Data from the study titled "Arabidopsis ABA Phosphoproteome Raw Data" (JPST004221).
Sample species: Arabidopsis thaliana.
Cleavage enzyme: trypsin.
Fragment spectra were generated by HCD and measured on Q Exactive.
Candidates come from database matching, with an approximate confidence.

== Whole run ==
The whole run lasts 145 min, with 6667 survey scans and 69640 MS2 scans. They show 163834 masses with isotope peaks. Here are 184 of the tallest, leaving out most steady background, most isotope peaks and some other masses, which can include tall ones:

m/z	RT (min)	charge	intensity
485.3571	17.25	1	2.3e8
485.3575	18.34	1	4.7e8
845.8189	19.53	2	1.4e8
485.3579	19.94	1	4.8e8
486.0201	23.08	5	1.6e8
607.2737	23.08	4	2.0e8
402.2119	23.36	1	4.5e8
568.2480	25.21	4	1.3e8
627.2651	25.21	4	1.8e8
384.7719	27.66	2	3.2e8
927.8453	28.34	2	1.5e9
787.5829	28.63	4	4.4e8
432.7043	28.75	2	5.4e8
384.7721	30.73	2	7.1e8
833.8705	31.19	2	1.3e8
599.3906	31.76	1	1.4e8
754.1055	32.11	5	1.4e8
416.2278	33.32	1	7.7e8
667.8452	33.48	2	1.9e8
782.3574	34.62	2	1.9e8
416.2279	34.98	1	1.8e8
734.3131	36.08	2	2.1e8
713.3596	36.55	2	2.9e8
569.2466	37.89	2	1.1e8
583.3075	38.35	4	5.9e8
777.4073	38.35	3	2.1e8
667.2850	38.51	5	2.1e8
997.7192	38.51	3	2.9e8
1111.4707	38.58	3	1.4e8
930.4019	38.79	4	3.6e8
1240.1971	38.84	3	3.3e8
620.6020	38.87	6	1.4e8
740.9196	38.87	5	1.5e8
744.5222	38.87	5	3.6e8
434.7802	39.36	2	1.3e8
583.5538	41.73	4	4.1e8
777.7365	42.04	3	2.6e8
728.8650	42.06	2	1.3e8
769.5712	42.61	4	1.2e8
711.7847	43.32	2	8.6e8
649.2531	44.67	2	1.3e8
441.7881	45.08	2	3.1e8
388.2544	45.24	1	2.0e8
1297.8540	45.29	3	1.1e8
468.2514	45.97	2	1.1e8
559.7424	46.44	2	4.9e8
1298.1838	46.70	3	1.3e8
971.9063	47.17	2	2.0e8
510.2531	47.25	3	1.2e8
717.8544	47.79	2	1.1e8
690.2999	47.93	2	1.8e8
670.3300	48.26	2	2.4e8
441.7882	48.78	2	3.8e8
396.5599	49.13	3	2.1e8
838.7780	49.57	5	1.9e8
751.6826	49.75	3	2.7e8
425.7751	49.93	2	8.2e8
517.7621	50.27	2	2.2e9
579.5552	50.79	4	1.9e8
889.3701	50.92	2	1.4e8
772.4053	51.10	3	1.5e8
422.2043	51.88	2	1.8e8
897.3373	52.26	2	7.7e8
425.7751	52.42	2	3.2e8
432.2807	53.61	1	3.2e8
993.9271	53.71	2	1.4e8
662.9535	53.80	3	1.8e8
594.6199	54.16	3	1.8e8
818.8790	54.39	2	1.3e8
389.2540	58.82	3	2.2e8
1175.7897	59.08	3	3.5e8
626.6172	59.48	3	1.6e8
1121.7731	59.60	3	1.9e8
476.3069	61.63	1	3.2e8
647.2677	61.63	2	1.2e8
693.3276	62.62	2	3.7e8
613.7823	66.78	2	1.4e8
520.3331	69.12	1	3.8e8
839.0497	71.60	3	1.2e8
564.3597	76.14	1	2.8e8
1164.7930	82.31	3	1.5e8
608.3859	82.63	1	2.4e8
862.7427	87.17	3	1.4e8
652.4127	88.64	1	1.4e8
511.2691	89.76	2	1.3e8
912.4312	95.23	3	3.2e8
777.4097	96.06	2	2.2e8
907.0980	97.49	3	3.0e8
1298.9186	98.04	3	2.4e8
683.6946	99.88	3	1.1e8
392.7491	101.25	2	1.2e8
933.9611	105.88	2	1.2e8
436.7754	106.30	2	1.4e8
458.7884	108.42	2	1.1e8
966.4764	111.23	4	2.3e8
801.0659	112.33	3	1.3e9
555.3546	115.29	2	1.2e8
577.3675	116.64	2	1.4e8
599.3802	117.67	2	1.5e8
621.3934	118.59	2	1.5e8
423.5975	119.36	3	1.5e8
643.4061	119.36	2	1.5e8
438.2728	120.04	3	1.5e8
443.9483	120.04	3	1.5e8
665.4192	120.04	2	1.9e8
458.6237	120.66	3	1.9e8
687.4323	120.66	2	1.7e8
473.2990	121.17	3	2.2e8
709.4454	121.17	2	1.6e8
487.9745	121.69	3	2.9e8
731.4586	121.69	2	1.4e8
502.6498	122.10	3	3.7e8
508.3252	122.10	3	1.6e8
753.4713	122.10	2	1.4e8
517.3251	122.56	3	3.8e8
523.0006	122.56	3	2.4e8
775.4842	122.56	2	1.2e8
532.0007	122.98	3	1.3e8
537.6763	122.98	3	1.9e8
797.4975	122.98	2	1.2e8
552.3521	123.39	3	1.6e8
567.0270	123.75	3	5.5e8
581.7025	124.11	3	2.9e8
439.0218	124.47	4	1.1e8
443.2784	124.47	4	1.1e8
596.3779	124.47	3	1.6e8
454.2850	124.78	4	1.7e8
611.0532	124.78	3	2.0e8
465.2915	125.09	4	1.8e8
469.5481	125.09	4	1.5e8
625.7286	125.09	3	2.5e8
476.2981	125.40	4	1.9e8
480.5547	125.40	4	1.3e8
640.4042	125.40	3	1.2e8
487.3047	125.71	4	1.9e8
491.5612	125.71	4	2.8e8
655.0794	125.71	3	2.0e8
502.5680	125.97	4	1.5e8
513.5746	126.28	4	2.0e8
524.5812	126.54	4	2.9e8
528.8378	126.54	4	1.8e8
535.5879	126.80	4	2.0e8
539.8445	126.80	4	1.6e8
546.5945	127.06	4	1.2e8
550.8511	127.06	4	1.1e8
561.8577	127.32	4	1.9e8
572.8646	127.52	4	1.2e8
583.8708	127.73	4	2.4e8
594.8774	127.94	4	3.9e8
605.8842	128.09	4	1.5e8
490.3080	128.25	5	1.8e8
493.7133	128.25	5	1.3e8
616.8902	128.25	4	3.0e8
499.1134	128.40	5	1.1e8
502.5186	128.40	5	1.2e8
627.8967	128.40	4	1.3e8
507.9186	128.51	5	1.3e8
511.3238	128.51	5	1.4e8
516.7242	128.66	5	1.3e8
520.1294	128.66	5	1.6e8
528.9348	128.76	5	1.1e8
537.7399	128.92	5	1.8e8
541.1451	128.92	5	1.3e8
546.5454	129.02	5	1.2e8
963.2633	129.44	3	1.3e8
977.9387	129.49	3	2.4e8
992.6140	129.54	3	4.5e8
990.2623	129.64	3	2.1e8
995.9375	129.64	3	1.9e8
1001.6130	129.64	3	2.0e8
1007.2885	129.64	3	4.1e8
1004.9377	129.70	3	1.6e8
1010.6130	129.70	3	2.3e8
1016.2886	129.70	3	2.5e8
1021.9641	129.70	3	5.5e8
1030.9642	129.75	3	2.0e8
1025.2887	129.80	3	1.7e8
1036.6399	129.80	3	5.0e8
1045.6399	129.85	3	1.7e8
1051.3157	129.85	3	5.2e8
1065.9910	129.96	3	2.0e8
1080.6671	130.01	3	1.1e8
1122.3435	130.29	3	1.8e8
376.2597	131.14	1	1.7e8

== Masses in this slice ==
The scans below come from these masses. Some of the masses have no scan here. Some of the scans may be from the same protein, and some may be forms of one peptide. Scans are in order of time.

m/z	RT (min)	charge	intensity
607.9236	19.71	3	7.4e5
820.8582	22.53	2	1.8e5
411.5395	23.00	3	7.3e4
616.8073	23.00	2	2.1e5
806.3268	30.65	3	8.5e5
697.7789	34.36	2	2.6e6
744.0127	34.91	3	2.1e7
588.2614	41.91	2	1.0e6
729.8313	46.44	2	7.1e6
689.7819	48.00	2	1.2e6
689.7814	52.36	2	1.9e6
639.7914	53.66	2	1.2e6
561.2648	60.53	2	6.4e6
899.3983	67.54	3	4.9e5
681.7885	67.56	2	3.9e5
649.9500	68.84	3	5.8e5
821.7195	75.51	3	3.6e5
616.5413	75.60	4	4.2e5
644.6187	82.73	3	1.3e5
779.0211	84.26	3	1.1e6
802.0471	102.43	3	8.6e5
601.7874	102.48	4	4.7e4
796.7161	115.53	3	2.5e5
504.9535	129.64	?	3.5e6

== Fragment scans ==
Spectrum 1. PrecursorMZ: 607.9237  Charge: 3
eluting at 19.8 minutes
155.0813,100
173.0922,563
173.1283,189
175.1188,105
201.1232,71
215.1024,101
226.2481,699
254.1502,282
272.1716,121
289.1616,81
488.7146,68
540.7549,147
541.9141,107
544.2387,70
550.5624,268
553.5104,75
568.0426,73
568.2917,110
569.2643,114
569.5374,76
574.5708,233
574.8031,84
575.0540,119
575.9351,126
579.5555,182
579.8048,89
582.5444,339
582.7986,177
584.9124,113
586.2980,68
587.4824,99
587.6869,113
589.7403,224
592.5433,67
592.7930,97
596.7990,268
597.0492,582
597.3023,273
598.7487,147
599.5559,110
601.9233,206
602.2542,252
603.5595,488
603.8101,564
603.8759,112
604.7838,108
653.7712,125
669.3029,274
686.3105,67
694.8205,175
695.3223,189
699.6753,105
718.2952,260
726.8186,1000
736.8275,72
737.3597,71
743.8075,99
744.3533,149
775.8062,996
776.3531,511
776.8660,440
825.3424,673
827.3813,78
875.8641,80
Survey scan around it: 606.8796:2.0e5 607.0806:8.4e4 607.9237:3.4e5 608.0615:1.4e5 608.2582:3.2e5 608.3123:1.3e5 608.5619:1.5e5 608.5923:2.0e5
Rank 1: ATVDEQSDRPS[Phospho]M[Oxidation]HPR
Posterior probability: 0.80
Could also be: ATVDEQS[Phospho]DRPSM[Oxidation]HPR 0.20
Too few site-determining ions to place the modification firmly.
Fragment assignments for the first candidate: b13-H3PO4++ at 726.8186, b13++ at 775.8062, y13++ at 825.3424, b2+ at 173.0922, y13-H3PO4++ at 776.3531, b3-H2O+ at 254.1502, y11-H3PO4++ at 669.3029, y13+++ at 550.5624, y11++ at 718.2952, precursor-NH3+++ at 602.2542, y9++ at 589.7403, precursor-H2O+++ at 601.9233, int TV-CO at 173.1283, y9-H3PO4++ at 540.7549, y10++ at 653.7712, y2+ at 272.1716, y10-H3PO4++ at 604.7838, y1+ at 175.1188, int VD at 215.1024, b2-H2O+ at 155.0813, y14++ at 875.8641, int TV at 201.1232, y7++ at 488.7146

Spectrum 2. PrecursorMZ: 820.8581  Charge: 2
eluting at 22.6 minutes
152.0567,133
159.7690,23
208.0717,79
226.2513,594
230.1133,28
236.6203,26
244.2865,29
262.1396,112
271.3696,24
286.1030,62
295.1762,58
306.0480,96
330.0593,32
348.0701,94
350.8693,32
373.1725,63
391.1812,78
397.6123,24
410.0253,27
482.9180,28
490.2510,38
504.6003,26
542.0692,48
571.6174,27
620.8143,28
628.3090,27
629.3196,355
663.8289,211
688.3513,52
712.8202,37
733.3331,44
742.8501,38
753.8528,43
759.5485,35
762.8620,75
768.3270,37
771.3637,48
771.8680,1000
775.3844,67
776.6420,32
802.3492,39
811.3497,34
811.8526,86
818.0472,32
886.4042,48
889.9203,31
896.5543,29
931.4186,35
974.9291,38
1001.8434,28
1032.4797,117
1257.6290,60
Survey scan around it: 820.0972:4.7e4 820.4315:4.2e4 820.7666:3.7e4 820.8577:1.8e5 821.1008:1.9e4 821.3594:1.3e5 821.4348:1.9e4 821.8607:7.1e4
Rank 1: SES[Phospho]PKEQSPTVEDK
Posterior probability: 0.99
Fragment assignments: precursor-H3PO4++ at 771.8680, y11++ at 629.3196, y12-H3PO4++ at 663.8289, y9+ at 1032.4797, y2+ at 262.1396, precursor-H2O++ at 811.8526, y3+ at 391.1812, y7+ at 775.3844, y3-H2O+ at 373.1725, b3-H3PO4+ at 286.1030, y11+ at 1257.6290, y6+ at 688.3513, y4+ at 490.2510, y12++ at 712.8202, y13-H2O++ at 768.3270

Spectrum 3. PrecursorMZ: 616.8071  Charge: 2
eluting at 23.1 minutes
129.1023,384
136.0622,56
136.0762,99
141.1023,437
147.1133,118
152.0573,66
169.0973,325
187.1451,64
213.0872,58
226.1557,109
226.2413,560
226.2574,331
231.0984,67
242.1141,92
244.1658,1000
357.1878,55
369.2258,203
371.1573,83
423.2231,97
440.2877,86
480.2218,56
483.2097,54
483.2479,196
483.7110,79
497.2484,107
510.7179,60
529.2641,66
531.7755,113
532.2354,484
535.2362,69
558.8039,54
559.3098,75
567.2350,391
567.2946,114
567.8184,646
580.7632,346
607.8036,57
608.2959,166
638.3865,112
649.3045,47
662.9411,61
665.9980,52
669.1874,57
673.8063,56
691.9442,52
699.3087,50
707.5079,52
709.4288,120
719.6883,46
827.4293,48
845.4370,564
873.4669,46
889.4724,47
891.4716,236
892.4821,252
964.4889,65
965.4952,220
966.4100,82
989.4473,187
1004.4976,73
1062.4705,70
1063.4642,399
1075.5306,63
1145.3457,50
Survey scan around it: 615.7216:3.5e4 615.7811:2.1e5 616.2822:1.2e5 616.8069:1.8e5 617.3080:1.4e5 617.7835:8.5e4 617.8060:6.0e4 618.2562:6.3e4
Rank 1: GGKNS[Phospho]APTPVPK
Posterior probability: 0.99
Fragment assignments: y2+ at 244.1658, precursor-H3PO4++ at 567.8184, y1-H2O+ at 129.1023, y9-H3PO4+ at 892.4821, b10-H3PO4+ at 891.4716, b10+ at 989.4473, precursor-NH3++ at 608.2959, y7+ at 709.4288, y1+ at 147.1133, y6+ at 638.3865, y2-H2O+ at 226.1557, b6-H3PO4+ at 497.2484, y4+ at 440.2877, b11-NH3++ at 535.2362, precursor-H2O++ at 607.8036, b4+ at 357.1878

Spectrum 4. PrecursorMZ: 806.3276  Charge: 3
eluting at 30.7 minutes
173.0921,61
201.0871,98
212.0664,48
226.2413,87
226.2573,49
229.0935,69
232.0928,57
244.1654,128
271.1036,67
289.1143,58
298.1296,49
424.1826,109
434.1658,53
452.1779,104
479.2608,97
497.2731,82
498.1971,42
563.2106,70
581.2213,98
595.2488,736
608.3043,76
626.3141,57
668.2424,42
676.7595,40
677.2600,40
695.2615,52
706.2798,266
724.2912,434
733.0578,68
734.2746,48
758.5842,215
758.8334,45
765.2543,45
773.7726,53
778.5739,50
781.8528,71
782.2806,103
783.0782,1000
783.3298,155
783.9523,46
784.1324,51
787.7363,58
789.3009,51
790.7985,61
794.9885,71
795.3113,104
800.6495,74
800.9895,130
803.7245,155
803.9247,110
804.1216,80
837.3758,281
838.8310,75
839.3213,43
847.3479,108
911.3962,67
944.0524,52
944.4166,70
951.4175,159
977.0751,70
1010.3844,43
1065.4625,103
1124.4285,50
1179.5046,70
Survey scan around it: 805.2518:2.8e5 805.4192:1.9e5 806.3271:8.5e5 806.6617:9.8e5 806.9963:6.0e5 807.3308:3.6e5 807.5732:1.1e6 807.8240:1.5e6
Rank 1: SGSGYENSNNNNNNNIEPSS[Phospho]PK
Posterior probability: 0.85
Could also be: SGSGYENSNNNNNNNIEPS[Phospho]SPK 0.10
Too few site-determining ions to place the modification firmly.
Fragment assignments for the first candidate: y5+ at 595.2488, y6+ at 724.2912, y7+ at 837.3758, y6-H2O+ at 706.2798, y8+ at 951.4175, precursor-NH3+++ isotope at 800.9895, y2+ at 244.1654, a5+ at 424.1826, b5+ at 452.1779, y9+ at 1065.4625, b6+ at 581.2213, y5-H3PO4+ at 497.2731, precursor-NH3+++ at 800.6495, b6-H2O+ at 563.2106, y10+ at 1179.5046, int NN at 229.0935, b4-H2O+ at 271.1036, b4+ at 289.1143, b3+ at 232.0928, y6-H3PO4+ at 626.3141, b5-H2O+ at 434.1658, b7+ at 695.2615, b11+ at 1124.4285, y5++ at 298.1296, b10+ at 1010.3844, y4+ at 498.1971

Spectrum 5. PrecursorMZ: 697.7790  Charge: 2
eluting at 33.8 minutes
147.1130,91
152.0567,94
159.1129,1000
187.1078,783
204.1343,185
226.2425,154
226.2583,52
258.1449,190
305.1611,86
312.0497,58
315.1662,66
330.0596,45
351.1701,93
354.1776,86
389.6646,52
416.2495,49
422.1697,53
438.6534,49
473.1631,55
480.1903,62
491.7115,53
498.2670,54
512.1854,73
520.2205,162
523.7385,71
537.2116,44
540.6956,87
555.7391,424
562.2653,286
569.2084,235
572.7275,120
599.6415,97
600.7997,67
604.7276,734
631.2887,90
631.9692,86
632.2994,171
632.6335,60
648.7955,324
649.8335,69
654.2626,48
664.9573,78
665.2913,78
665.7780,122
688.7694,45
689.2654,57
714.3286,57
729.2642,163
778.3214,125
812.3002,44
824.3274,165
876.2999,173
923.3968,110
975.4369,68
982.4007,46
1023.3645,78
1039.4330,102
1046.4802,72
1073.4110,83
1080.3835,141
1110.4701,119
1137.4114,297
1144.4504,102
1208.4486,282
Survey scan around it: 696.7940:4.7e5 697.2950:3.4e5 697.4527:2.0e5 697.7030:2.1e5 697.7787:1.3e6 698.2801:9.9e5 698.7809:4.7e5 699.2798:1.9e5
Rank 1: SVAGGFM[Oxidation]S[Phospho]PNM[Oxidation]GK
Posterior probability: 0.99
Fragment assignments: a2+ at 159.1129, b2+ at 187.1078, y11++ at 604.7276, y11-H3PO4++ at 555.7391, precursor-H3PO4++ at 648.7955, y10+ at 1137.4114, y5+ at 562.2653, y11+ at 1208.4486, y10++ at 569.2084, b3+ at 258.1449, y2+ at 204.1343, y7+ at 876.2999, y6+ at 729.2642, y10-H3PO4++ at 520.2205, y9+ at 1080.3835, y7-H3PO4+ at 778.3214, precursor-CH4SO++ at 665.7780, y11-CH4SO++ at 572.7275, y11-H3PO4+ at 1110.4701, y10-H3PO4+ at 1039.4330, y11-CH4SO+ at 1144.4504, y3+ at 351.1701, y1+ at 147.1130, y6-H3PO4+ at 631.2887, y9++ at 540.6956, b5-H2O+ at 354.1776, y10-CH4SO+ at 1073.4110, y8+ at 1023.3645, y8++ at 512.1854, b4+ at 315.1662, y8-CH4SO++ at 480.1903, precursor-NH3++ at 689.2654, y5-CH4SO+ at 498.2670, y9-H3PO4++ at 491.7115, y7-H3PO4++ at 389.6646, y7++ at 438.6534, y12++ at 654.2626, precursor-H2O++ at 688.7694, y7-CH4SO+ at 812.3002, y10-CH4SO++ at 537.2116

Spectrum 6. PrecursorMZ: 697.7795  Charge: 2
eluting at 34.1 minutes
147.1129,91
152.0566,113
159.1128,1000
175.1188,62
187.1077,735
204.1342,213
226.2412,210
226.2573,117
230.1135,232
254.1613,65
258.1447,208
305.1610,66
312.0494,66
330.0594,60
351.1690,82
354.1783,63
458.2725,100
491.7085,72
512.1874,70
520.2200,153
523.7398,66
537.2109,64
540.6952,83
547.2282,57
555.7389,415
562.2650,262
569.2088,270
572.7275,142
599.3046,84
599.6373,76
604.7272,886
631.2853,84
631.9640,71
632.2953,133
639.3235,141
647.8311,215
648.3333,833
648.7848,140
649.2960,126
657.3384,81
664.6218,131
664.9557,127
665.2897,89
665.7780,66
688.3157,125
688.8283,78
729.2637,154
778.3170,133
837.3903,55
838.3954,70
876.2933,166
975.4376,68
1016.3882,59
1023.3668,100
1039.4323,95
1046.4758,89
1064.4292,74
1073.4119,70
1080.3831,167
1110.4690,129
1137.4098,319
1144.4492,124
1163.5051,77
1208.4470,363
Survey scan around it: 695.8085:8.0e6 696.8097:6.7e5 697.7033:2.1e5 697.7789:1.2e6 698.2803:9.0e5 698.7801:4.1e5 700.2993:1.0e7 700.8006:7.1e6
Same precursor as scan 5 and at about the same time. The peaks in common include scan 5's y8+, y8++, y9+, y9++, y10+, y10++, y11+ and y11++.
Rank 1: SVAGGFM[Oxidation]S[Phospho]PNM[Oxidation]GK
Posterior probability: 0.99
Fragment assignments: a2+ at 159.1128, y11++ at 604.7272, b2+ at 187.1077, y11-H3PO4++ at 555.7389, y11+ at 1208.4470, y10+ at 1137.4098, y10++ at 569.2088, y5+ at 562.2650, y2+ at 204.1342, b3+ at 258.1447, y9+ at 1080.3831, y7+ at 876.2933, y6+ at 729.2637, y10-H3PO4++ at 520.2200, y11-CH4SO++ at 572.7275, precursor-H3PO4++ at 648.7848, y7-H3PO4+ at 778.3170, y11-H3PO4+ at 1110.4690, y11-CH4SO+ at 1144.4492, y8+ at 1023.3668, y10-H3PO4+ at 1039.4323, y1+ at 147.1129, y6-H3PO4+ at 631.2853, y9++ at 540.6952, y3+ at 351.1690, y9-H3PO4++ at 491.7085, y8++ at 512.1874, y10-CH4SO+ at 1073.4119, precursor-CH4SO++ at 665.7780, y10-CH4SO++ at 537.2109, b5-H2O+ at 354.1783, y9-CH4SO+ at 1016.3882

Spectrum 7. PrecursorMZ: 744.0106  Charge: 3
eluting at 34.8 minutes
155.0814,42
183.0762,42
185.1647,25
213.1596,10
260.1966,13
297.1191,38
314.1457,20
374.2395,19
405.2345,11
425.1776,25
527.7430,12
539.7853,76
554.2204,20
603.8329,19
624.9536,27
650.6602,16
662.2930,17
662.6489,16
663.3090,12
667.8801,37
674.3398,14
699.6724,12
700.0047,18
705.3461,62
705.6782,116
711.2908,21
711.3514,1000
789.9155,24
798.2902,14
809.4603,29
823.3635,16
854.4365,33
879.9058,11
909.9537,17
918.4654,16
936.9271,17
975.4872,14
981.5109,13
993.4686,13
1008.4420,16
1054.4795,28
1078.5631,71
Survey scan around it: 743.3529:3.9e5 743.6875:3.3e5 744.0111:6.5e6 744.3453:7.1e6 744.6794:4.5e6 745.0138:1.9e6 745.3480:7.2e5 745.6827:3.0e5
Rank 1: [Acetyl]-S[Phospho]ANQEEDKKPGDGGAHINLK
Posterior probability: 0.99
Fragment assignments: precursor-H3PO4+++ at 711.3514, y11++ at 539.7853, y11+ at 1078.5631, int PG at 155.0814, b2-H3PO4+ at 183.0762, b3-H3PO4+ at 297.1191, y13++ at 667.8801, y16++ at 854.4365, y8+ at 809.4603, b9-H3PO4+ at 1054.4795, b4-H3PO4+ at 425.1776, y15++ at 789.9155, int ANQ at 314.1457, b5-H3PO4+ at 554.2204, y12++ at 603.8329, y3+ at 374.2395, b12-H3PO4++ at 662.2930, b18-H3PO4++ at 936.9271, y17-NH3++ at 909.9537, b16-H3PO4++ at 823.3635, y18+++ at 650.6602, y17++ at 918.4654, b7-H3PO4+ at 798.2902, y18++ at 975.4872, y19+++ at 674.3398, y2+ at 260.1966, b19-H3PO4++ at 993.4686, y10+ at 981.5109, b9-H3PO4++ at 527.7430, y8++ at 405.2345, b17-H3PO4++ at 879.9058

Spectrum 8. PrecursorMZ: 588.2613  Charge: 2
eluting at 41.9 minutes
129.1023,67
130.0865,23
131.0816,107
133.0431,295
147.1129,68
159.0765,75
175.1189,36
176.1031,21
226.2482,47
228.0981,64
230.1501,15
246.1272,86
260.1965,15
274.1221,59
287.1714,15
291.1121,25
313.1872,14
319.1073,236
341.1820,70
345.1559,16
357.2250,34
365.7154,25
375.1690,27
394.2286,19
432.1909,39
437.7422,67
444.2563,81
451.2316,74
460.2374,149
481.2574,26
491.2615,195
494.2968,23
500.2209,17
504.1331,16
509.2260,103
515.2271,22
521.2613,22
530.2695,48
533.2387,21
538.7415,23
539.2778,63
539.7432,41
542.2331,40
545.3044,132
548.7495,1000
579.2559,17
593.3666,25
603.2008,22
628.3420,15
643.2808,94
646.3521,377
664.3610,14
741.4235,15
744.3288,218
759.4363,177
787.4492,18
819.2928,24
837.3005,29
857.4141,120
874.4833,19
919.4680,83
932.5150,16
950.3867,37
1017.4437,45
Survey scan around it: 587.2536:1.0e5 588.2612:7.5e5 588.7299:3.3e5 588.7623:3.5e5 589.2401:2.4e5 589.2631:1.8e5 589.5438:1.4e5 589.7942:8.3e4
Rank 1: SAC[Carbamidomethyl]LTTSLS[Phospho]R
Posterior probability: 0.85
Could also be: SAC[Carbamidomethyl]LTTS[Phospho]LSR 0.15
Too few site-determining ions to place the modification firmly.
Fragment assignments for the first candidate: y6-H3PO4+ at 646.3521, imm(C(cam)) at 133.0431, b3+ at 319.1073, y6+ at 744.3288, y7-H3PO4+ at 759.4363, y8-H3PO4++ at 460.2374, y5-H3PO4+ at 545.3044, y7+ at 857.4141, a2+ at 131.0816, y8++ at 509.2260, y5+ at 643.2808, int C[Carbamidomethyl]L-CO at 246.1272, y8-H3PO4+ at 919.4680, y4-H3PO4+ at 444.2563, b2+ at 159.0765, int C[Carbamidomethyl]L at 274.1221, y8+ at 1017.4437, y4+ at 542.2331, b4+ at 432.1909, y1+ at 175.1189, y3-H3PO4+ at 357.2250, int C[Carbamidomethyl]LT at 375.1690, a3+ at 291.1121, b5-H2O+ at 515.2271, b5+ at 533.2387, precursor-H2O++ at 579.2559, y8-H2O++ at 500.2209

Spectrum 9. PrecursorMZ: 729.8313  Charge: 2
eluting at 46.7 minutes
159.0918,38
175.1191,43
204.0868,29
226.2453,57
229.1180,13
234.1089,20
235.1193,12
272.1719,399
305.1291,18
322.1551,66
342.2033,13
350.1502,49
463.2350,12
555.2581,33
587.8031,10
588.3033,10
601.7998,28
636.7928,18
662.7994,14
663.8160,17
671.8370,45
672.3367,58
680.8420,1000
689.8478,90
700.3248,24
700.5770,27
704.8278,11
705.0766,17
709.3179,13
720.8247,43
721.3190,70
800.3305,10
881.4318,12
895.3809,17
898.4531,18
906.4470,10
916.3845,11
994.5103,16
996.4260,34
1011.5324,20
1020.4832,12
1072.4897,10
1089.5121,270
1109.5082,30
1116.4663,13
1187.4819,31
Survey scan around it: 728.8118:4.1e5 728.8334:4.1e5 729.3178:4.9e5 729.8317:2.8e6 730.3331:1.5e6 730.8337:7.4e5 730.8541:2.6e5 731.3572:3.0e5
Rank 1: WYLTGERNS[Phospho]PR
Posterior probability: 0.99
Fragment assignments: precursor-H3PO4++ at 680.8420, y2+ at 272.1719, b9-H3PO4+ at 1089.5121, precursor-NH3++ at 721.3190, a2+ at 322.1551, b2+ at 350.1502, y1+ at 175.1191, precursor-H2O++ at 720.8247, imm(W) at 159.0918, y8+ at 996.4260, y9++ at 555.2581, b9+ at 1187.4819, y9+ at 1109.5082, y9-H3PO4+ at 1011.5324, y8-H3PO4+ at 898.4531, y10++ at 636.7928, y7+ at 895.3809, y5+ at 709.3179, b3+ at 463.2350, b8+ at 1020.4832, y10-H3PO4++ isotope at 588.3033, y10-H3PO4++ at 587.8031, b7+ at 906.4470

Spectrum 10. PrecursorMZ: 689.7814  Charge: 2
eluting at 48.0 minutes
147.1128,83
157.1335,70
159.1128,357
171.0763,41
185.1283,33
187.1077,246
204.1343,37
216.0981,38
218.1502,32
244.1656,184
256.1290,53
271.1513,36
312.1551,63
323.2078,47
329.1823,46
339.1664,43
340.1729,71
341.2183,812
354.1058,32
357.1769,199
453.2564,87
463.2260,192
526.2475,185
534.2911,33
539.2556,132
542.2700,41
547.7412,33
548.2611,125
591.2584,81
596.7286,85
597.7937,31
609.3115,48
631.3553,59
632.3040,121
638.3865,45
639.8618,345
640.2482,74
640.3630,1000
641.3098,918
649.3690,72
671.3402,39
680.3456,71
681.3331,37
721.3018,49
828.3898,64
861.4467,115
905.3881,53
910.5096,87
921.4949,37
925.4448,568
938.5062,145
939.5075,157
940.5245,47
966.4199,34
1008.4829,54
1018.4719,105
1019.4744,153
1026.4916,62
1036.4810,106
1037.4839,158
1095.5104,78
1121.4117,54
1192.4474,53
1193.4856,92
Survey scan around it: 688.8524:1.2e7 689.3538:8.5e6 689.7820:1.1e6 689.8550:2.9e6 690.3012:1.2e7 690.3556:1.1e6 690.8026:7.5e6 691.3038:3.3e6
Against scan 5, the neutral mass is about 16.00 Da lighter. Shared peaks include scan 5's b2+, y1+ and y2+. Moved by the same mass, divided by the ion's charge: that scan's y10+ to 1121.4117, y11+ to 1192.4474, y11++ to 596.7286.
Rank 1: SVAGGFM[Oxidation]S[Phospho]PNMGK
Posterior probability: 0.55
Could also be: SVAGGFMS[Phospho]PNM[Oxidation]GK 0.35
Too few site-determining ions to place the modification firmly.
Fragment assignments for the first candidate: a2+ at 159.1128, b2+ at 187.1077, y11++ at 596.7286, y1+ at 147.1128, y10+ at 1121.4117, y11+ at 1192.4474, y2+ at 204.1343, y9-H3PO4+ at 966.4199, y11-H3PO4++ at 547.7412

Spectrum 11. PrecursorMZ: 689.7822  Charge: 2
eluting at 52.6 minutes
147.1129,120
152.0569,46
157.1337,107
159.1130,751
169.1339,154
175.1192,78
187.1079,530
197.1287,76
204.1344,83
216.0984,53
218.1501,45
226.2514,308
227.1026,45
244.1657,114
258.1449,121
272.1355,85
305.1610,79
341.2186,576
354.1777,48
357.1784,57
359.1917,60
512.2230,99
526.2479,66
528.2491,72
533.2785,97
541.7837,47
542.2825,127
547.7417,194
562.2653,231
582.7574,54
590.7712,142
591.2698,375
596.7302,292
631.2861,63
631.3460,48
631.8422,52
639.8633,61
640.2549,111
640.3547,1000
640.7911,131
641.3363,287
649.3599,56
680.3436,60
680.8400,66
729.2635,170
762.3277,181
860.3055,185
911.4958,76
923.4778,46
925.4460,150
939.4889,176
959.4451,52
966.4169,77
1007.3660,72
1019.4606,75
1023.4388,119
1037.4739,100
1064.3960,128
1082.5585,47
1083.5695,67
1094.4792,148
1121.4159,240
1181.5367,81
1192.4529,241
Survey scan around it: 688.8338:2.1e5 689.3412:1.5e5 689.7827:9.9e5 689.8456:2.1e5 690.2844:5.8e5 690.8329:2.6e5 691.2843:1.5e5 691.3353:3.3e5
Compared with scan 5, the neutral mass is about 15.99 Da lighter. The peaks in common include scan 5's b2+, b3+, y1+, y2+, y5+ and y6+. Shifted by that mass: scan 5's y7+ to 860.3055, y8+ to 1007.3660, y9+ to 1064.3960, y10+ to 1121.4159, y11+ to 1192.4529.
Rank 1: SVAGGFMS[Phospho]PNM[Oxidation]GK
Posterior probability: 0.99
Fragment assignments: a2+ at 159.1130, b2+ at 187.1079, y11++ at 596.7302, y11+ at 1192.4529, y10+ at 1121.4159, y5+ at 562.2653, y11-H3PO4++ at 547.7417, y7+ at 860.3055, y7-H3PO4+ at 762.3277, y6+ at 729.2635, y11-H3PO4+ at 1094.4792, precursor-H3PO4++ at 640.7911, y9+ at 1064.3960, b3+ at 258.1449, y1+ at 147.1129, y10-H3PO4+ at 1023.4388, y10-H3PO4++ at 512.2230, y2+ at 204.1344, y9-H3PO4+ at 966.4169, y8+ at 1007.3660, y6-H3PO4+ at 631.2861, b5-H2O+ at 354.1777

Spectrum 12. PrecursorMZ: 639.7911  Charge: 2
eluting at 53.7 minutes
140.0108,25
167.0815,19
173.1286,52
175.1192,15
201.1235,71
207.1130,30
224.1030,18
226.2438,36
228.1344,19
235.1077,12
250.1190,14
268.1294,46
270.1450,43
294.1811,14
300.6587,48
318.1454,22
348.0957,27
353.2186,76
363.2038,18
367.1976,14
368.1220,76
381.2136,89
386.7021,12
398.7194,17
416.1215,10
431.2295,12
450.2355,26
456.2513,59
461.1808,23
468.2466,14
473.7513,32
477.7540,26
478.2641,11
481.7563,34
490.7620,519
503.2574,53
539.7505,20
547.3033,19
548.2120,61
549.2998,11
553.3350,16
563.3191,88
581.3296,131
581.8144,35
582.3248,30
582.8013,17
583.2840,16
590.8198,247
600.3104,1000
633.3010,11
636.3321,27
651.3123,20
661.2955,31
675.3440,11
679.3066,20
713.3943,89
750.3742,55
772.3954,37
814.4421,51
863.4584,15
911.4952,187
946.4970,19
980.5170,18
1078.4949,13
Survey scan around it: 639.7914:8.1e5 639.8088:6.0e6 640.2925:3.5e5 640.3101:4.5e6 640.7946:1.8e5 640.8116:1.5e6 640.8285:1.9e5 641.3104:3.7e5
Rank 1: SFT[Phospho]LNSATTTR
Posterior probability: 0.90
Fragment assignments: y7+ at 750.3742, y9-H3PO4++ at 473.7513, a2+ at 207.1130, y6+ at 636.3321, b3-H3PO4+ at 318.1454, y9-H3PO4+ at 946.4970, y8+ at 863.4584, y1+ at 175.1192, b4-H3PO4+ at 431.2295, b2+ at 235.1077, y4+ at 478.2641, y5+ at 549.2998, b3+ at 416.1215

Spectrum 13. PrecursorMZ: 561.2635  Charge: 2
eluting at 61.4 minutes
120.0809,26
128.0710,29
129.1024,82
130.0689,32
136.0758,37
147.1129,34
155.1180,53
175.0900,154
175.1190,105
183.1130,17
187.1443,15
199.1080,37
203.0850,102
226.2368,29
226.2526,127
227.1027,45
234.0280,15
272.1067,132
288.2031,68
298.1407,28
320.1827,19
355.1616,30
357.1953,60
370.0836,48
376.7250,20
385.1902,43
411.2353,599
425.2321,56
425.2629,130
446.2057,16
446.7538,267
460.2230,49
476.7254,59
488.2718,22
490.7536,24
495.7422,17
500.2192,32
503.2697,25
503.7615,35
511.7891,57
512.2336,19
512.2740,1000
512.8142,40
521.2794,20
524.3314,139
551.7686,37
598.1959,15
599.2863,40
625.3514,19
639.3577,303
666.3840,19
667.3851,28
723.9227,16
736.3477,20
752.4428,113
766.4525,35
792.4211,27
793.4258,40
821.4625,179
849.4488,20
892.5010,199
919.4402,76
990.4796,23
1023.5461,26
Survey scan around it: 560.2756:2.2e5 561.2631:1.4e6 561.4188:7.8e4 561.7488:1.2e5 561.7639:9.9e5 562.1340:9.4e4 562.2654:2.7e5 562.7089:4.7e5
Rank 1: MAS[Phospho]IDVHLR
Posterior probability: 0.99
Fragment assignments: precursor-H3PO4++ at 512.2740, y7-H3PO4++ at 411.2353, y5+ at 639.3577, y8-H3PO4++ at 446.7538, y8-H3PO4+ at 892.5010, y7-H3PO4+ at 821.4625, a2+ at 175.0900, y4+ at 524.3314, b3-H3PO4+ at 272.1067, y3+ at 425.2629, y6+ at 752.4428, y1+ at 175.1190, b2+ at 203.0850, y7+ at 919.4402, y2+ at 288.2031, y7++ at 460.2230, b3+ at 370.0836, b4-H3PO4+ at 385.1902, b6-H3PO4+ at 599.2863, b5-H3PO4+ at 500.2192, y8+ at 990.4796, b7-H3PO4+ at 736.3477, y6++ at 376.7250, y5++ at 320.1827, y8++ at 495.7422, b5+ at 598.1959

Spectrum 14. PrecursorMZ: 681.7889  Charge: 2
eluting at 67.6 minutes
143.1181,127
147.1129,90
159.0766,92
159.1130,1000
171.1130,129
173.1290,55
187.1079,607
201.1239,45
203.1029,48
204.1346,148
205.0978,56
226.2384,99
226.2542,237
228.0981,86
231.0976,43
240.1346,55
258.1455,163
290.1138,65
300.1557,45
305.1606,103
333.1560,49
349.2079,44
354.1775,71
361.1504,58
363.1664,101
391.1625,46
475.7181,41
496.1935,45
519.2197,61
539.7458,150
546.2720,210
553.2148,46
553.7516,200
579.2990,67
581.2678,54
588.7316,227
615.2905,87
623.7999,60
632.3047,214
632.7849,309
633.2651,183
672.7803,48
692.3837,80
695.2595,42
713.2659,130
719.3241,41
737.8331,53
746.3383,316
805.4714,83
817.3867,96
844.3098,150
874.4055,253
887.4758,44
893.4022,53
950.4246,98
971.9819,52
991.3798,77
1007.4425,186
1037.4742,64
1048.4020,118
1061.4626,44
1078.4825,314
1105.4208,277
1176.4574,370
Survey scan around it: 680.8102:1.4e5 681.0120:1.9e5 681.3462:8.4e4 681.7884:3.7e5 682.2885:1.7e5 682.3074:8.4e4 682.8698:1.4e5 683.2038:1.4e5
Compared with scan 11, the neutral mass is about 15.99 Da lighter. The peaks in common include that scan's b2+, b3+, y1+ and y2+. Moved by the same mass: scan 11's y5+ to 546.2720, y6+ to 713.2659, y7+ to 844.3098, y8+ to 991.3798, y9+ to 1048.4020.
Rank 1: SVAGGFMS[Phospho]PNMGK
Posterior probability: 0.90
Fragment assignments: a2+ at 159.1130, b2+ at 187.1079, y11+ at 1176.4574, y7-H3PO4+ at 746.3383, y11-H3PO4+ at 1078.4825, y10+ at 1105.4208, y11++ at 588.7316, y5+ at 546.2720, y10-H3PO4+ at 1007.4425, b3+ at 258.1455, y7+ at 844.3098, y11-H3PO4++ at 539.7458, y2+ at 204.1346, y6+ at 713.2659, int VA at 171.1130, int VA-CO at 143.1181, y9+ at 1048.4020, y9-H3PO4+ at 950.4246, y1+ at 147.1129, y6-H3PO4+ at 615.2905, y8+ at 991.3798, b5-H2O+ at 354.1775, int GF at 205.0978, b3-H2O+ at 240.1346, y8-H3PO4+ at 893.4022, int AGGF at 333.1560, precursor-H2O++ at 672.7803, y10++ at 553.2148, y8++ at 496.1935, b11-H3PO4+ at 1061.4626, y6-H2O+ at 695.2595, y9-H3PO4++ at 475.7181, b8-H3PO4+ at 719.3241

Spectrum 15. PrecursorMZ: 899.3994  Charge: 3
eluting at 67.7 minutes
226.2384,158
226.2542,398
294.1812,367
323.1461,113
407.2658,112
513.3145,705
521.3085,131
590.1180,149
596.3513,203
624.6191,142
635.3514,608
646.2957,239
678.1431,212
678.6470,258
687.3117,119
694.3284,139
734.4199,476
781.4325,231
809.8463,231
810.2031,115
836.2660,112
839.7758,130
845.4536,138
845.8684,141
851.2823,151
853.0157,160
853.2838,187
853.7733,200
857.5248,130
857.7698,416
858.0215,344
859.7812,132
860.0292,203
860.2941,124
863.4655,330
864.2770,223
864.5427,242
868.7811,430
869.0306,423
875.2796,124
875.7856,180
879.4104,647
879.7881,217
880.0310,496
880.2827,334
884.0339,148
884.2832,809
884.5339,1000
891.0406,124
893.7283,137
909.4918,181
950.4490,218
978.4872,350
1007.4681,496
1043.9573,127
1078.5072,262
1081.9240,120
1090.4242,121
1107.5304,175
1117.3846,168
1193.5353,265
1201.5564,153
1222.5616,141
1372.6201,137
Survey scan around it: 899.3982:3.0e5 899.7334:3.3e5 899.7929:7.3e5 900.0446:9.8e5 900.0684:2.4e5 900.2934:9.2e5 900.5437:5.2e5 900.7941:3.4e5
Rank 1: NAHPPEPETLDGNMDAGAGQT[Phospho]PQLR
Posterior probability: 0.90
Fragment assignments: y4+ at 513.3145, y7+ at 879.4104, y9+ at 1007.4681, y11+ at 1193.5353, y10+ at 1078.5072, b6+ at 646.2957, y7-H3PO4+ at 781.4325, b15++ at 809.8463, y8+ at 950.4490, y5-H3PO4+ at 596.3513, y9-H3PO4+ at 909.4918, b11+ at 1201.5564, y5+ at 694.3284, b13+ at 1372.6201, precursor-NH3+++ at 893.7283, b3+ at 323.1461

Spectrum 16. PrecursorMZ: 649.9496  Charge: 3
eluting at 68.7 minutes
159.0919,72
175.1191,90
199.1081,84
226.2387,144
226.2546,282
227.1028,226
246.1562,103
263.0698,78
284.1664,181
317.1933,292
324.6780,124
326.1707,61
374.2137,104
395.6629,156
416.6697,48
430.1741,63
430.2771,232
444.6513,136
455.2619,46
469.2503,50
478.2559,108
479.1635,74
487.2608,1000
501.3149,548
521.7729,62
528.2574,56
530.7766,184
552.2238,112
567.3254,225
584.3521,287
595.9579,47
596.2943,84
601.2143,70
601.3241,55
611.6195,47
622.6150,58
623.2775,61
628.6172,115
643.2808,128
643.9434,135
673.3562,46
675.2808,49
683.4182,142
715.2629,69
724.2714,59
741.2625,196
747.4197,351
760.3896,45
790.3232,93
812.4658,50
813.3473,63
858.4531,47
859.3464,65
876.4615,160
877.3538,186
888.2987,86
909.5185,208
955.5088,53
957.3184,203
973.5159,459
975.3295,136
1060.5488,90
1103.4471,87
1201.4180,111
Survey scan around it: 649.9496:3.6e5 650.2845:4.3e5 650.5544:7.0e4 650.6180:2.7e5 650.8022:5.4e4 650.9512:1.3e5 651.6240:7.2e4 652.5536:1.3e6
Rank 1: KSGS[Phospho]WDM[Oxidation]SPEVM[Oxidation]ALAAR
Posterior probability: 0.60
Could also be: KS[Phospho]GSWDM[Oxidation]SPEVM[Oxidation]ALAAR 0.35
Too few site-determining ions to place the modification firmly.
Fragment assignments for the first candidate: y9++ at 487.2608, y5+ at 501.3149, y9+ at 973.5159, y7+ at 747.4197, y3+ at 317.1933, y6-CH4SO+ at 584.3521, y4+ at 430.2771, int PE at 227.1028, y9-CH4SO+ at 909.5185, b8-H2O+ at 957.3184, b6+ at 741.2625, b8-H3PO4+ at 877.3538, y10++ at 530.7766, y8+ at 876.4615, b7-H3PO4++ at 395.6629, y7-CH4SO+ at 683.4182, b7++ at 444.6513, b8+ at 975.3295, precursor-H2O+++ at 643.9434, b6-H3PO4+ at 643.2808, y6++ at 324.6780, precursor-CH4SO+++ at 628.6172, b10-H3PO4++ at 552.2238, b10+ at 1201.4180, y9-H2O++ at 478.2559, y7++ at 374.2137, y2+ at 246.1562, b7-H3PO4+ at 790.3232, y10+ at 1060.5488, y1+ at 175.1191, b10-H3PO4+ at 1103.4471, b7+ at 888.2987, b2-NH3+ at 199.1081, int DM[Oxidation] at 263.0698, b8-H2O++ at 479.1635, imm(W) at 159.0919, b10++ at 601.2143, b12-H2O++ at 715.2629, y10-H2O++ at 521.7729, int PEV at 326.1707, b12++ at 724.2714, b5-H3PO4+ at 528.2574, y9-H2O+ at 955.5088, y8-CH4SO+ at 812.4658, b12-H3PO4++ at 675.2808, y8-H2O+ at 858.4531, y9-CH4SO++ at 455.2619

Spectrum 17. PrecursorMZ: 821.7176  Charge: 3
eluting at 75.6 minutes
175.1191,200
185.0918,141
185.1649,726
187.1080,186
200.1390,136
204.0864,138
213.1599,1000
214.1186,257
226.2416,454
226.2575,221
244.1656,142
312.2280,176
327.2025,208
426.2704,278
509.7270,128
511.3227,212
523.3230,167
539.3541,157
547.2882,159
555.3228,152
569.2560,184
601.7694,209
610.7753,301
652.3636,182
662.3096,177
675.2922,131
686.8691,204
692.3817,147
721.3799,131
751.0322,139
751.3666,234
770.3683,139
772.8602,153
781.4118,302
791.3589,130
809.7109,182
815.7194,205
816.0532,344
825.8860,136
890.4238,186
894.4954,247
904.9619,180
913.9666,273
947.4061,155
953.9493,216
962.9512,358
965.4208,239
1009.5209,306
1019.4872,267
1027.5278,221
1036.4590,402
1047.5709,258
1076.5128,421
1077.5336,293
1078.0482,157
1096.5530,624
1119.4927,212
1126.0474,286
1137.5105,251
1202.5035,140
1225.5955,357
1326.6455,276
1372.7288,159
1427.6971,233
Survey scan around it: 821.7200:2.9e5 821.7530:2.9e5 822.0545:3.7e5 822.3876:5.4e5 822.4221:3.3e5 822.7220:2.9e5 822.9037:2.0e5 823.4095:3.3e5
Rank 1: KGDFVDESSATTESDLEETFKK
Posterior probability: 0.99
Fragment assignments: y9+ at 1096.5530, b10+ at 1036.4590, y10+ at 1225.5955, precursor-NH3+++ at 816.0532, y8+ at 1009.5209, y6+ at 781.4118, b12-H2O++ at 610.7753, y11+ at 1326.6455, b11+ at 1137.5105, y7+ at 894.4954, b9+ at 965.4208, y12+ at 1427.6971, b11-H2O+ at 1119.4927, precursor-H2O+++ at 815.7194, b11++ at 569.2560, y5+ at 652.3636, b6+ at 662.3096, y4+ at 523.3230, b5+ at 547.2882, b9-H2O+ at 947.4061, b13-H2O++ at 675.2922, b7+ at 791.3589, b10-H2O++ at 509.7270

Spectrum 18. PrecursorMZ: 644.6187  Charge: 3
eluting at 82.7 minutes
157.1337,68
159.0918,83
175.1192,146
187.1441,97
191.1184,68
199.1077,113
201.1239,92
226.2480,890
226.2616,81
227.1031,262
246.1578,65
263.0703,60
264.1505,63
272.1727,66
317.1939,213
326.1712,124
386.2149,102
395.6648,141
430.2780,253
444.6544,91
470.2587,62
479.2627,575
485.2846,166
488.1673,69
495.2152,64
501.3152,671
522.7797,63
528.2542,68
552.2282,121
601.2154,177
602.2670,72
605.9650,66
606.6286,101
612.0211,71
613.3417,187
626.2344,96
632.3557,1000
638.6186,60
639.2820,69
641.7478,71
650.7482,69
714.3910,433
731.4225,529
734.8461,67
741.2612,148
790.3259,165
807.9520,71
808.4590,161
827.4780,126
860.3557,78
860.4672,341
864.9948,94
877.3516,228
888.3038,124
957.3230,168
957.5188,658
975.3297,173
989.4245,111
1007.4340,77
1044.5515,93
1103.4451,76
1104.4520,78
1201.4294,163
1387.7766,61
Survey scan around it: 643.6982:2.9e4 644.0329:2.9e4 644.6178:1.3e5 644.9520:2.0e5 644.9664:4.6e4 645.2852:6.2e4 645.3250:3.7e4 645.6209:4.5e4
Rank 1: KS[Phospho]GSWDM[Oxidation]SPEVMALAAR
Posterior probability: 0.50
Could also be: KSGS[Phospho]WDM[Oxidation]SPEVMALAAR 0.45
Too few site-determining ions to place the modification firmly.
Fragment assignments for the first candidate: y6+ at 632.3557, y5+ at 501.3152, y9+ at 957.5188, y9++ at 479.2627, y7+ at 731.4225, y7-NH3+ at 714.3910, y8+ at 860.4672, int PE at 227.1031, y4+ at 430.2780, b8-H3PO4+ at 877.3516, y3+ at 317.1939, b10++ at 601.2154, b8+ at 975.3297, b8-H2O+ at 957.3230, b7-H3PO4+ at 790.3259, b10+ at 1201.4294, b6+ at 741.2612, y1+ at 175.1192, b7-H3PO4++ at 395.6648, int PEV at 326.1712, b7+ at 888.3038, b10-H3PO4++ at 552.2282, int PE-CO at 199.1077, b5+ at 626.2344, y10+ at 1044.5515, b7++ at 444.6544, imm(W) at 159.0918, b10-H3PO4+ isotope at 1104.4520, b10-H3PO4+ at 1103.4451, b11-H2O++ at 641.7478, b11++ at 650.7482, b8++ at 488.1673, b5-H3PO4+ at 528.2542, y2+ at 246.1578, y10++ at 522.7797, y9-H2O++ at 470.2587, int DM[Oxidation] at 263.0703, precursor-H2O+++ at 638.6186

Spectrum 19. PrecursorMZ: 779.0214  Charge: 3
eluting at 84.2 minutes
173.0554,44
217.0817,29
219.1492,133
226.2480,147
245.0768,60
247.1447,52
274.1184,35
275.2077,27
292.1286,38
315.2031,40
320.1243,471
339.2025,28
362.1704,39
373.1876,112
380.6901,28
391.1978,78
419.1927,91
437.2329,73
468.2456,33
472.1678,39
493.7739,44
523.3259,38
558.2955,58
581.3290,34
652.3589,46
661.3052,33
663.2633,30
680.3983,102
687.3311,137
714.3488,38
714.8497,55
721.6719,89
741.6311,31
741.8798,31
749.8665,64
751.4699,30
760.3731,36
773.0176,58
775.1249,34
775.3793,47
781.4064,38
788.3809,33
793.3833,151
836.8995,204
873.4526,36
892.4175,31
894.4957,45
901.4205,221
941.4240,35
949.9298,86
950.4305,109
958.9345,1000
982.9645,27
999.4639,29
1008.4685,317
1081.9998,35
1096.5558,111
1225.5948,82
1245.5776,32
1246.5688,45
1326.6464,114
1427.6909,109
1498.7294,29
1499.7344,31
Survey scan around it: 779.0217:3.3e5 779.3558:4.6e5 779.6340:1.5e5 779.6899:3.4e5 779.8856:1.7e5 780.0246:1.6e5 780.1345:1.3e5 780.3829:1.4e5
Relative to scan 17, the neutral mass is about 128.09 Da lighter. The peaks in common include scan 17's y4+, y6+, y7+, y9+, y10+, y11+ and y12+. Shifted by that mass: that scan's b5+ to 419.1927 (b4+ here), b7+ to 663.2633 (b6+ here).
Rank 1: GDFVDESSATTESDLEETFKK
Posterior probability: 0.99
Fragment assignments: y17++ at 958.9345, b3+ at 320.1243, y18++ at 1008.4685, y16++ at 901.4205, y15++ at 836.8995, y14++ at 793.3833, int FV-CO at 219.1492, y11+ at 1326.6464, y9+ at 1096.5558, y17-H2O++ isotope at 950.4305, y12+ at 1427.6909, b4+ at 419.1927, y19+++ at 721.6719, y17-H2O++ at 949.9298, y10+ at 1225.5948, a4+ at 391.1978, y13++ at 749.8665, int DE at 245.0768, precursor-H2O+++ at 773.0176, y12++ isotope at 714.8497, int FV at 247.1447, y7+ at 894.4957, b2+ at 173.0554, int DFV at 362.1704, y4+ at 523.3259, y12++ at 714.3488, y6+ at 781.4064, a3+ at 292.1286, y19++ at 1081.9998, y16-H2O++ at 892.4175, y13+ isotope at 1499.7344, b6+ at 663.2633, int ES at 217.0817, y13+ at 1498.7294, y18-H2O++ at 999.4639, y2+ at 275.2077

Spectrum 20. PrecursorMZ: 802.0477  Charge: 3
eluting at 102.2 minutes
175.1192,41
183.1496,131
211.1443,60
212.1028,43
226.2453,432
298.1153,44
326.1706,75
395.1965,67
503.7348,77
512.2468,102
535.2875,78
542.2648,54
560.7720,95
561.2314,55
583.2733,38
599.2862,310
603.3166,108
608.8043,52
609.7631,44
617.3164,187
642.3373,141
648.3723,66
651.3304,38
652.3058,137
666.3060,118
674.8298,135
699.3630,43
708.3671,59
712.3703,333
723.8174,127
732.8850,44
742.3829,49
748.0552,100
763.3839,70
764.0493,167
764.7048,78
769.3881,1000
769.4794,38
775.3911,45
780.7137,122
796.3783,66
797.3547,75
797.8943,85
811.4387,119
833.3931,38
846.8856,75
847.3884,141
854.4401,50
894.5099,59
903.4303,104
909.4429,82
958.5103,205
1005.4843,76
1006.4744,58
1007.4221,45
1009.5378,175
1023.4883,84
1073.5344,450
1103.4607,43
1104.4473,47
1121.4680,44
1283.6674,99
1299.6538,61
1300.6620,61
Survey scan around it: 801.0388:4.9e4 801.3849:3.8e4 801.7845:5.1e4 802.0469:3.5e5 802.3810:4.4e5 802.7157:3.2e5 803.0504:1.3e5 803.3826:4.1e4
Rank 1: GGS[Phospho]GGPKEEKNPIDFVLGFM[Oxidation]TK
Posterior probability: 0.99
Fragment assignments: precursor-H3PO4+++ at 769.3881, y9+ at 1073.5344, y6+ at 712.3703, y5+ at 599.2862, y8+ at 958.5103, b13-H3PO4++ at 617.3164, y9-CH4SO+ at 1009.5378, y11++ at 642.3373, b16++ isotope at 847.3884, b8-H3PO4+ at 652.3058, b14-H3PO4++ at 674.8298, int PI-CO at 183.1496, b14++ at 723.8174, precursor-CH4SO+++ at 780.7137, y7+ at 811.4387, b13++ at 666.3060, b17++ at 903.4303, b11-H3PO4++ at 512.2468, y11+ at 1283.6674, b12-H3PO4++ at 560.7720, b16-H3PO4++ at 797.8943, b11-H3PO4+ at 1023.4883, b10-H3PO4+ at 909.4429, y5-CH4SO+ at 535.2875, b19++ at 1005.4843, b15++ at 797.3547, int PID at 326.1706, b16++ at 846.8856, y3+ at 395.1965, y6-CH4SO+ at 648.3723, precursor-NH3+++ at 796.3783, int PI at 211.1443, y19+++ at 708.3671, y8-CH4SO+ at 894.5099, b11++ at 561.2314, y4+ at 542.2648, b17-H3PO4++ at 854.4401, b11-NH3+ at 1104.4473, b10+ at 1007.4221, b12++ at 609.7631, b5-H3PO4+ at 298.1153, b11+ at 1121.4680, int NP at 212.1028, b11-H2O+ at 1103.4607, y12++ at 699.3630

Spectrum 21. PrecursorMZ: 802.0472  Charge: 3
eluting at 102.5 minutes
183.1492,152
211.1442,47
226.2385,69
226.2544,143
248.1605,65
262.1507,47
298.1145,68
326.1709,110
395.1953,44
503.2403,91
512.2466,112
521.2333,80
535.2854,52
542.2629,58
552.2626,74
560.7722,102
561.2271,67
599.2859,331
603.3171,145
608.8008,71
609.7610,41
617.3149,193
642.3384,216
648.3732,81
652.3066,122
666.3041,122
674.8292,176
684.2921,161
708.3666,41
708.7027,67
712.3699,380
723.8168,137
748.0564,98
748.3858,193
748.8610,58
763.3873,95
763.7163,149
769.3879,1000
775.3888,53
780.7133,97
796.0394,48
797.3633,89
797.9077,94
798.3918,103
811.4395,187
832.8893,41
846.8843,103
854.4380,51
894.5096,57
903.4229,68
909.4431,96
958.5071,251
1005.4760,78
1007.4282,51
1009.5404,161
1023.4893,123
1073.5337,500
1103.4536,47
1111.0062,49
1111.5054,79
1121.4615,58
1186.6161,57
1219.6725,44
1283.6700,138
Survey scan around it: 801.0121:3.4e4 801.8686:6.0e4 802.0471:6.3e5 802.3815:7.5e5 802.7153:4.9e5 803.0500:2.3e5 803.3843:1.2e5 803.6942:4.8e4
The same precursor as scan 20 and at about the same time. Recurring here: that scan's y5+, y6+, y7+, y8+, y9+, y11+, y11++ and y19+++.
Rank 1: GGS[Phospho]GGPKEEKNPIDFVLGFM[Oxidation]TK
Posterior probability: 0.99
Fragment assignments: precursor-H3PO4+++ at 769.3879, y9+ at 1073.5337, y6+ at 712.3699, y5+ at 599.2859, y8+ at 958.5071, y11++ at 642.3384, b13-H3PO4++ at 617.3149, y7+ at 811.4395, b14-H3PO4++ at 674.8292, y9-CH4SO+ at 1009.5404, int PI-CO at 183.1492, y11+ at 1283.6700, b14++ at 723.8168, b11-H3PO4+ at 1023.4893, b13++ at 666.3041, b8-H3PO4+ at 652.3066, b11-H3PO4++ at 512.2466, int PID at 326.1709, b16++ at 846.8843, b12-H3PO4++ at 560.7722, precursor-CH4SO+++ at 780.7133, b10-H3PO4+ at 909.4431, y6-CH4SO+ at 648.3732, b19++ at 1005.4760, b5-H3PO4+ at 298.1145, b17++ at 903.4229, y19+++ isotope at 708.7027, y2+ at 248.1605, b11+ at 1121.4615, y4+ at 542.2629, y8-CH4SO+ at 894.5096, y10+ at 1186.6161, y5-CH4SO+ at 535.2854, b10+ at 1007.4282, b17-H3PO4++ at 854.4380, precursor-H2O+++ at 796.0394, b11-H2O+ at 1103.4536, int PI at 211.1442, y3+ at 395.1953, y11-CH4SO+ at 1219.6725, y19+++ at 708.3666, b12++ at 609.7610

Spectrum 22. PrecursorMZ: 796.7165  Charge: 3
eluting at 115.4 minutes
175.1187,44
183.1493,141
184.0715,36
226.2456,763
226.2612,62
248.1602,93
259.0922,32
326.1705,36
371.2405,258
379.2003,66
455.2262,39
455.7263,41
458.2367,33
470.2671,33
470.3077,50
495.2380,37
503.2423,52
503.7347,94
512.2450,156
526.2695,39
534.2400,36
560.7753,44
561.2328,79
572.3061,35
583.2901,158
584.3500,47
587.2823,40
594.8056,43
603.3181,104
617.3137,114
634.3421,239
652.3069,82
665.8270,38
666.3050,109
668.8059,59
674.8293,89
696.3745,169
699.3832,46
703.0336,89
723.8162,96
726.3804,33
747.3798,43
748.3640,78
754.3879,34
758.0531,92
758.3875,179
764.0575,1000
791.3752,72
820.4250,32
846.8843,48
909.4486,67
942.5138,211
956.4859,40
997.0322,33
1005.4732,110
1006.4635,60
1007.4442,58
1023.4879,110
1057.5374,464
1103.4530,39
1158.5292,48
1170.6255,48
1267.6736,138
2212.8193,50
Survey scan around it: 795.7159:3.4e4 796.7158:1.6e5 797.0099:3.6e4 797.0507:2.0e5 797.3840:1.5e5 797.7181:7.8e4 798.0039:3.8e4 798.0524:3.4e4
Against scan 21, this peptide measures about 15.99 Da lighter. The peaks in common include scan 21's b13++, b14++, b16++, b19++ and y2+. Shifted by that mass: scan 21's y3+ to 379.2003, y4+ to 526.2695, y5+ to 583.2901, y6+ to 696.3745, y8+ to 942.5138.
Rank 1: GGS[Phospho]GGPKEEKNPIDFVLGFMTK
Posterior probability: 0.99
Fragment assignments: precursor-H3PO4+++ at 764.0575, y9+ at 1057.5374, y11++ at 634.3421, y8+ at 942.5138, y6+ at 696.3745, y5+ at 583.2901, b11-H3PO4++ at 512.2450, y11+ at 1267.6736, b13-H3PO4++ at 617.3137, b19++ at 1005.4732, b11-H3PO4+ at 1023.4879, b13++ at 666.3050, b14++ at 723.8162, y2+ at 248.1602, y19+++ at 703.0336, b14-H3PO4++ at 674.8293, b8-H3PO4+ at 652.3069, b11++ at 561.2328, b15-H3PO4++ at 748.3640, b10-H3PO4+ at 909.4486, y3+ at 379.2003, b16++ at 846.8843, y10+ at 1170.6255, b12-H3PO4++ at 560.7753, b10-H3PO4++ isotope at 455.7263, b19-H3PO4++ at 956.4859, b11-H2O+ at 1103.4530, b10-H3PO4++ at 455.2262, y4+ at 526.2695, b3-H3PO4+ at 184.0715, int PID at 326.1705, int PIDFV at 572.3061, int PKEEKN at 726.3804, y17++ at 997.0322, int EE at 259.0922

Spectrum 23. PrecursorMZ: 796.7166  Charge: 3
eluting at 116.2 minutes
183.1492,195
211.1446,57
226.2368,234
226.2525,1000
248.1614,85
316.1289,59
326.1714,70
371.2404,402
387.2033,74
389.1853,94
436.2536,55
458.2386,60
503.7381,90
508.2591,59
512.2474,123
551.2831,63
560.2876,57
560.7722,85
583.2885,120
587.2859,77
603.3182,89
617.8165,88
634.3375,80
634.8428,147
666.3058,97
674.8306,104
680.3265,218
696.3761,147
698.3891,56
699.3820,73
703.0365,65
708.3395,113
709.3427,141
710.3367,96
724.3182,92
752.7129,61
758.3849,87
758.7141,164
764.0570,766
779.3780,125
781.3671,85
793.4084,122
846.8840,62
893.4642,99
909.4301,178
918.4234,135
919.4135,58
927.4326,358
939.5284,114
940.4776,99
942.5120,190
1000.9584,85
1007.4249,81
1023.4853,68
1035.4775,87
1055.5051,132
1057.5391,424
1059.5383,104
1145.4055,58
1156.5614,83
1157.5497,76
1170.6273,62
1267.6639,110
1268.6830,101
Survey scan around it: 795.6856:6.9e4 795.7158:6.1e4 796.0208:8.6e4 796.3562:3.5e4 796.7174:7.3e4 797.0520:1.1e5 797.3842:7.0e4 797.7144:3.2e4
The same precursor as scan 22. Shared peaks include that scan's y5+, y6+, y8+, y9+, y10+, y11+, y11++ and y19+++.
Rank 1: GGS[Phospho]GGPKEEKNPIDFVLGFMTK
Posterior probability: 0.90
Fragment assignments: precursor-H3PO4+++ at 764.0570, y9+ at 1057.5391, y8+ at 942.5120, b10-H3PO4+ at 909.4301, y6+ at 696.3761, b11-H3PO4++ at 512.2474, y5+ at 583.2885, y11+ at 1267.6639, b14-H3PO4++ at 674.8306, b13++ at 666.3058, y2+ at 248.1614, b12-H3PO4++ at 560.7722, b10+ at 1007.4249, y11++ at 634.3375, y21-NH3++ at 1157.5497, int PID at 326.1714, b11-H3PO4+ at 1023.4853, y19+++ at 703.0365, b16++ at 846.8840, y10+ at 1170.6273, y4-H2O+ at 508.2591

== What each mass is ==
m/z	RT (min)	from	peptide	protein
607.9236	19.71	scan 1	ATVDEQSDRPS[Phospho]M[Oxidation]HPR (site uncertain)	PAT07
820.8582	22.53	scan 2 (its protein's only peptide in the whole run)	SES[Phospho]PKEQSPTVEDK	PBL16 (rests on one peptide)
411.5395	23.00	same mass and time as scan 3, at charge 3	GGKNS[Phospho]APTPVPK	F13I12.120
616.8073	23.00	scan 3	GGKNS[Phospho]APTPVPK	F13I12.120
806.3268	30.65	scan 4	SGSGYENSNNNNNNNIEPSS[Phospho]PK (site uncertain)	HCF243 (A0A384K8R0)
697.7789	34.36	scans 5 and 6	SVAGGFM[Oxidation]S[Phospho]PNM[Oxidation]GK	PAT07
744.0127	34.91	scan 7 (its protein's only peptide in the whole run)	[Acetyl]-S[Phospho]ANQEEDKKPGDGGAHINLK	SUMO1 (rests on one peptide)
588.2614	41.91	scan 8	SAC[Carbamidomethyl]LTTSLS[Phospho]R (site uncertain)	HCF243 (A0A384K8R0)
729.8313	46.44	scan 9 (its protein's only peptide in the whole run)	WYLTGERNS[Phospho]PR	OSCA1.8 (rests on one peptide)
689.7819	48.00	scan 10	SVAGGFM[Oxidation]S[Phospho]PNMGK (site uncertain)	PAT07
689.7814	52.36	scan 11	SVAGGFMS[Phospho]PNM[Oxidation]GK	PAT07
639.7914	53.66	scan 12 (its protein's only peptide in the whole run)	SFT[Phospho]LNSATTTR	Uncharacterized protein (A0A654GEF8) (rests on one peptide)
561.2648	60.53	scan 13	MAS[Phospho]IDVHLR	PPC1
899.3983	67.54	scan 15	NAHPPEPETLDGNMDAGAGQT[Phospho]PQLR	PAT07
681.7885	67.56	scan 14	SVAGGFMS[Phospho]PNMGK	PAT07
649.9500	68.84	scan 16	KSGS[Phospho]WDM[Oxidation]SPEVM[Oxidation]ALAAR (site uncertain)	PAT07
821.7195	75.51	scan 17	KGDFVDESSATTESDLEETFKK	PPC1
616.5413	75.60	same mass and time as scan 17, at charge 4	KGDFVDESSATTESDLEETFKK	PPC1
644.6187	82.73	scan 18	KS[Phospho]GSWDM[Oxidation]SPEVMALAAR (site uncertain)	PAT07
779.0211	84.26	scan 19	GDFVDESSATTESDLEETFKK	PPC1
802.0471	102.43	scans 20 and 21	GGS[Phospho]GGPKEEKNPIDFVLGFM[Oxidation]TK	F13I12.120
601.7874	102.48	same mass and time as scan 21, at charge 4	GGS[Phospho]GGPKEEKNPIDFVLGFM[Oxidation]TK	F13I12.120
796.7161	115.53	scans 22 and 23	GGS[Phospho]GGPKEEKNPIDFVLGFMTK	F13I12.120
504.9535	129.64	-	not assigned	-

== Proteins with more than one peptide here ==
- Scans 1, 5, 6, 10, 11, 14, 15, 16 and 18: 4 peptides of Probable protein S-acyltransferase 7 (PAT07, Q0WQK2). These scans cover residues 108-132, 320-332, 382-396 and 403-419 of its 443 residues.
- Scans 3, 20, 21, 22 and 23: 2 peptides of Thylakoid soluble phosphoprotein (F13I12.120, Q9SD66). These scans cover residues 23-44 and 74-85 of its 100 residues.
- Scans 4 and 8: 2 peptides of HCF243 (AXX17_At3g15750, A0A384K8R0). These scans cover residues 54-63 and 93-114 of its 684 residues.
- Scans 13, 17 and 19: 3 peptides of Phosphoenolpyruvate carboxylase 1 (PPC1, Q9MAH0). These scans cover residues 9-17 and 124-145 of its 967 residues.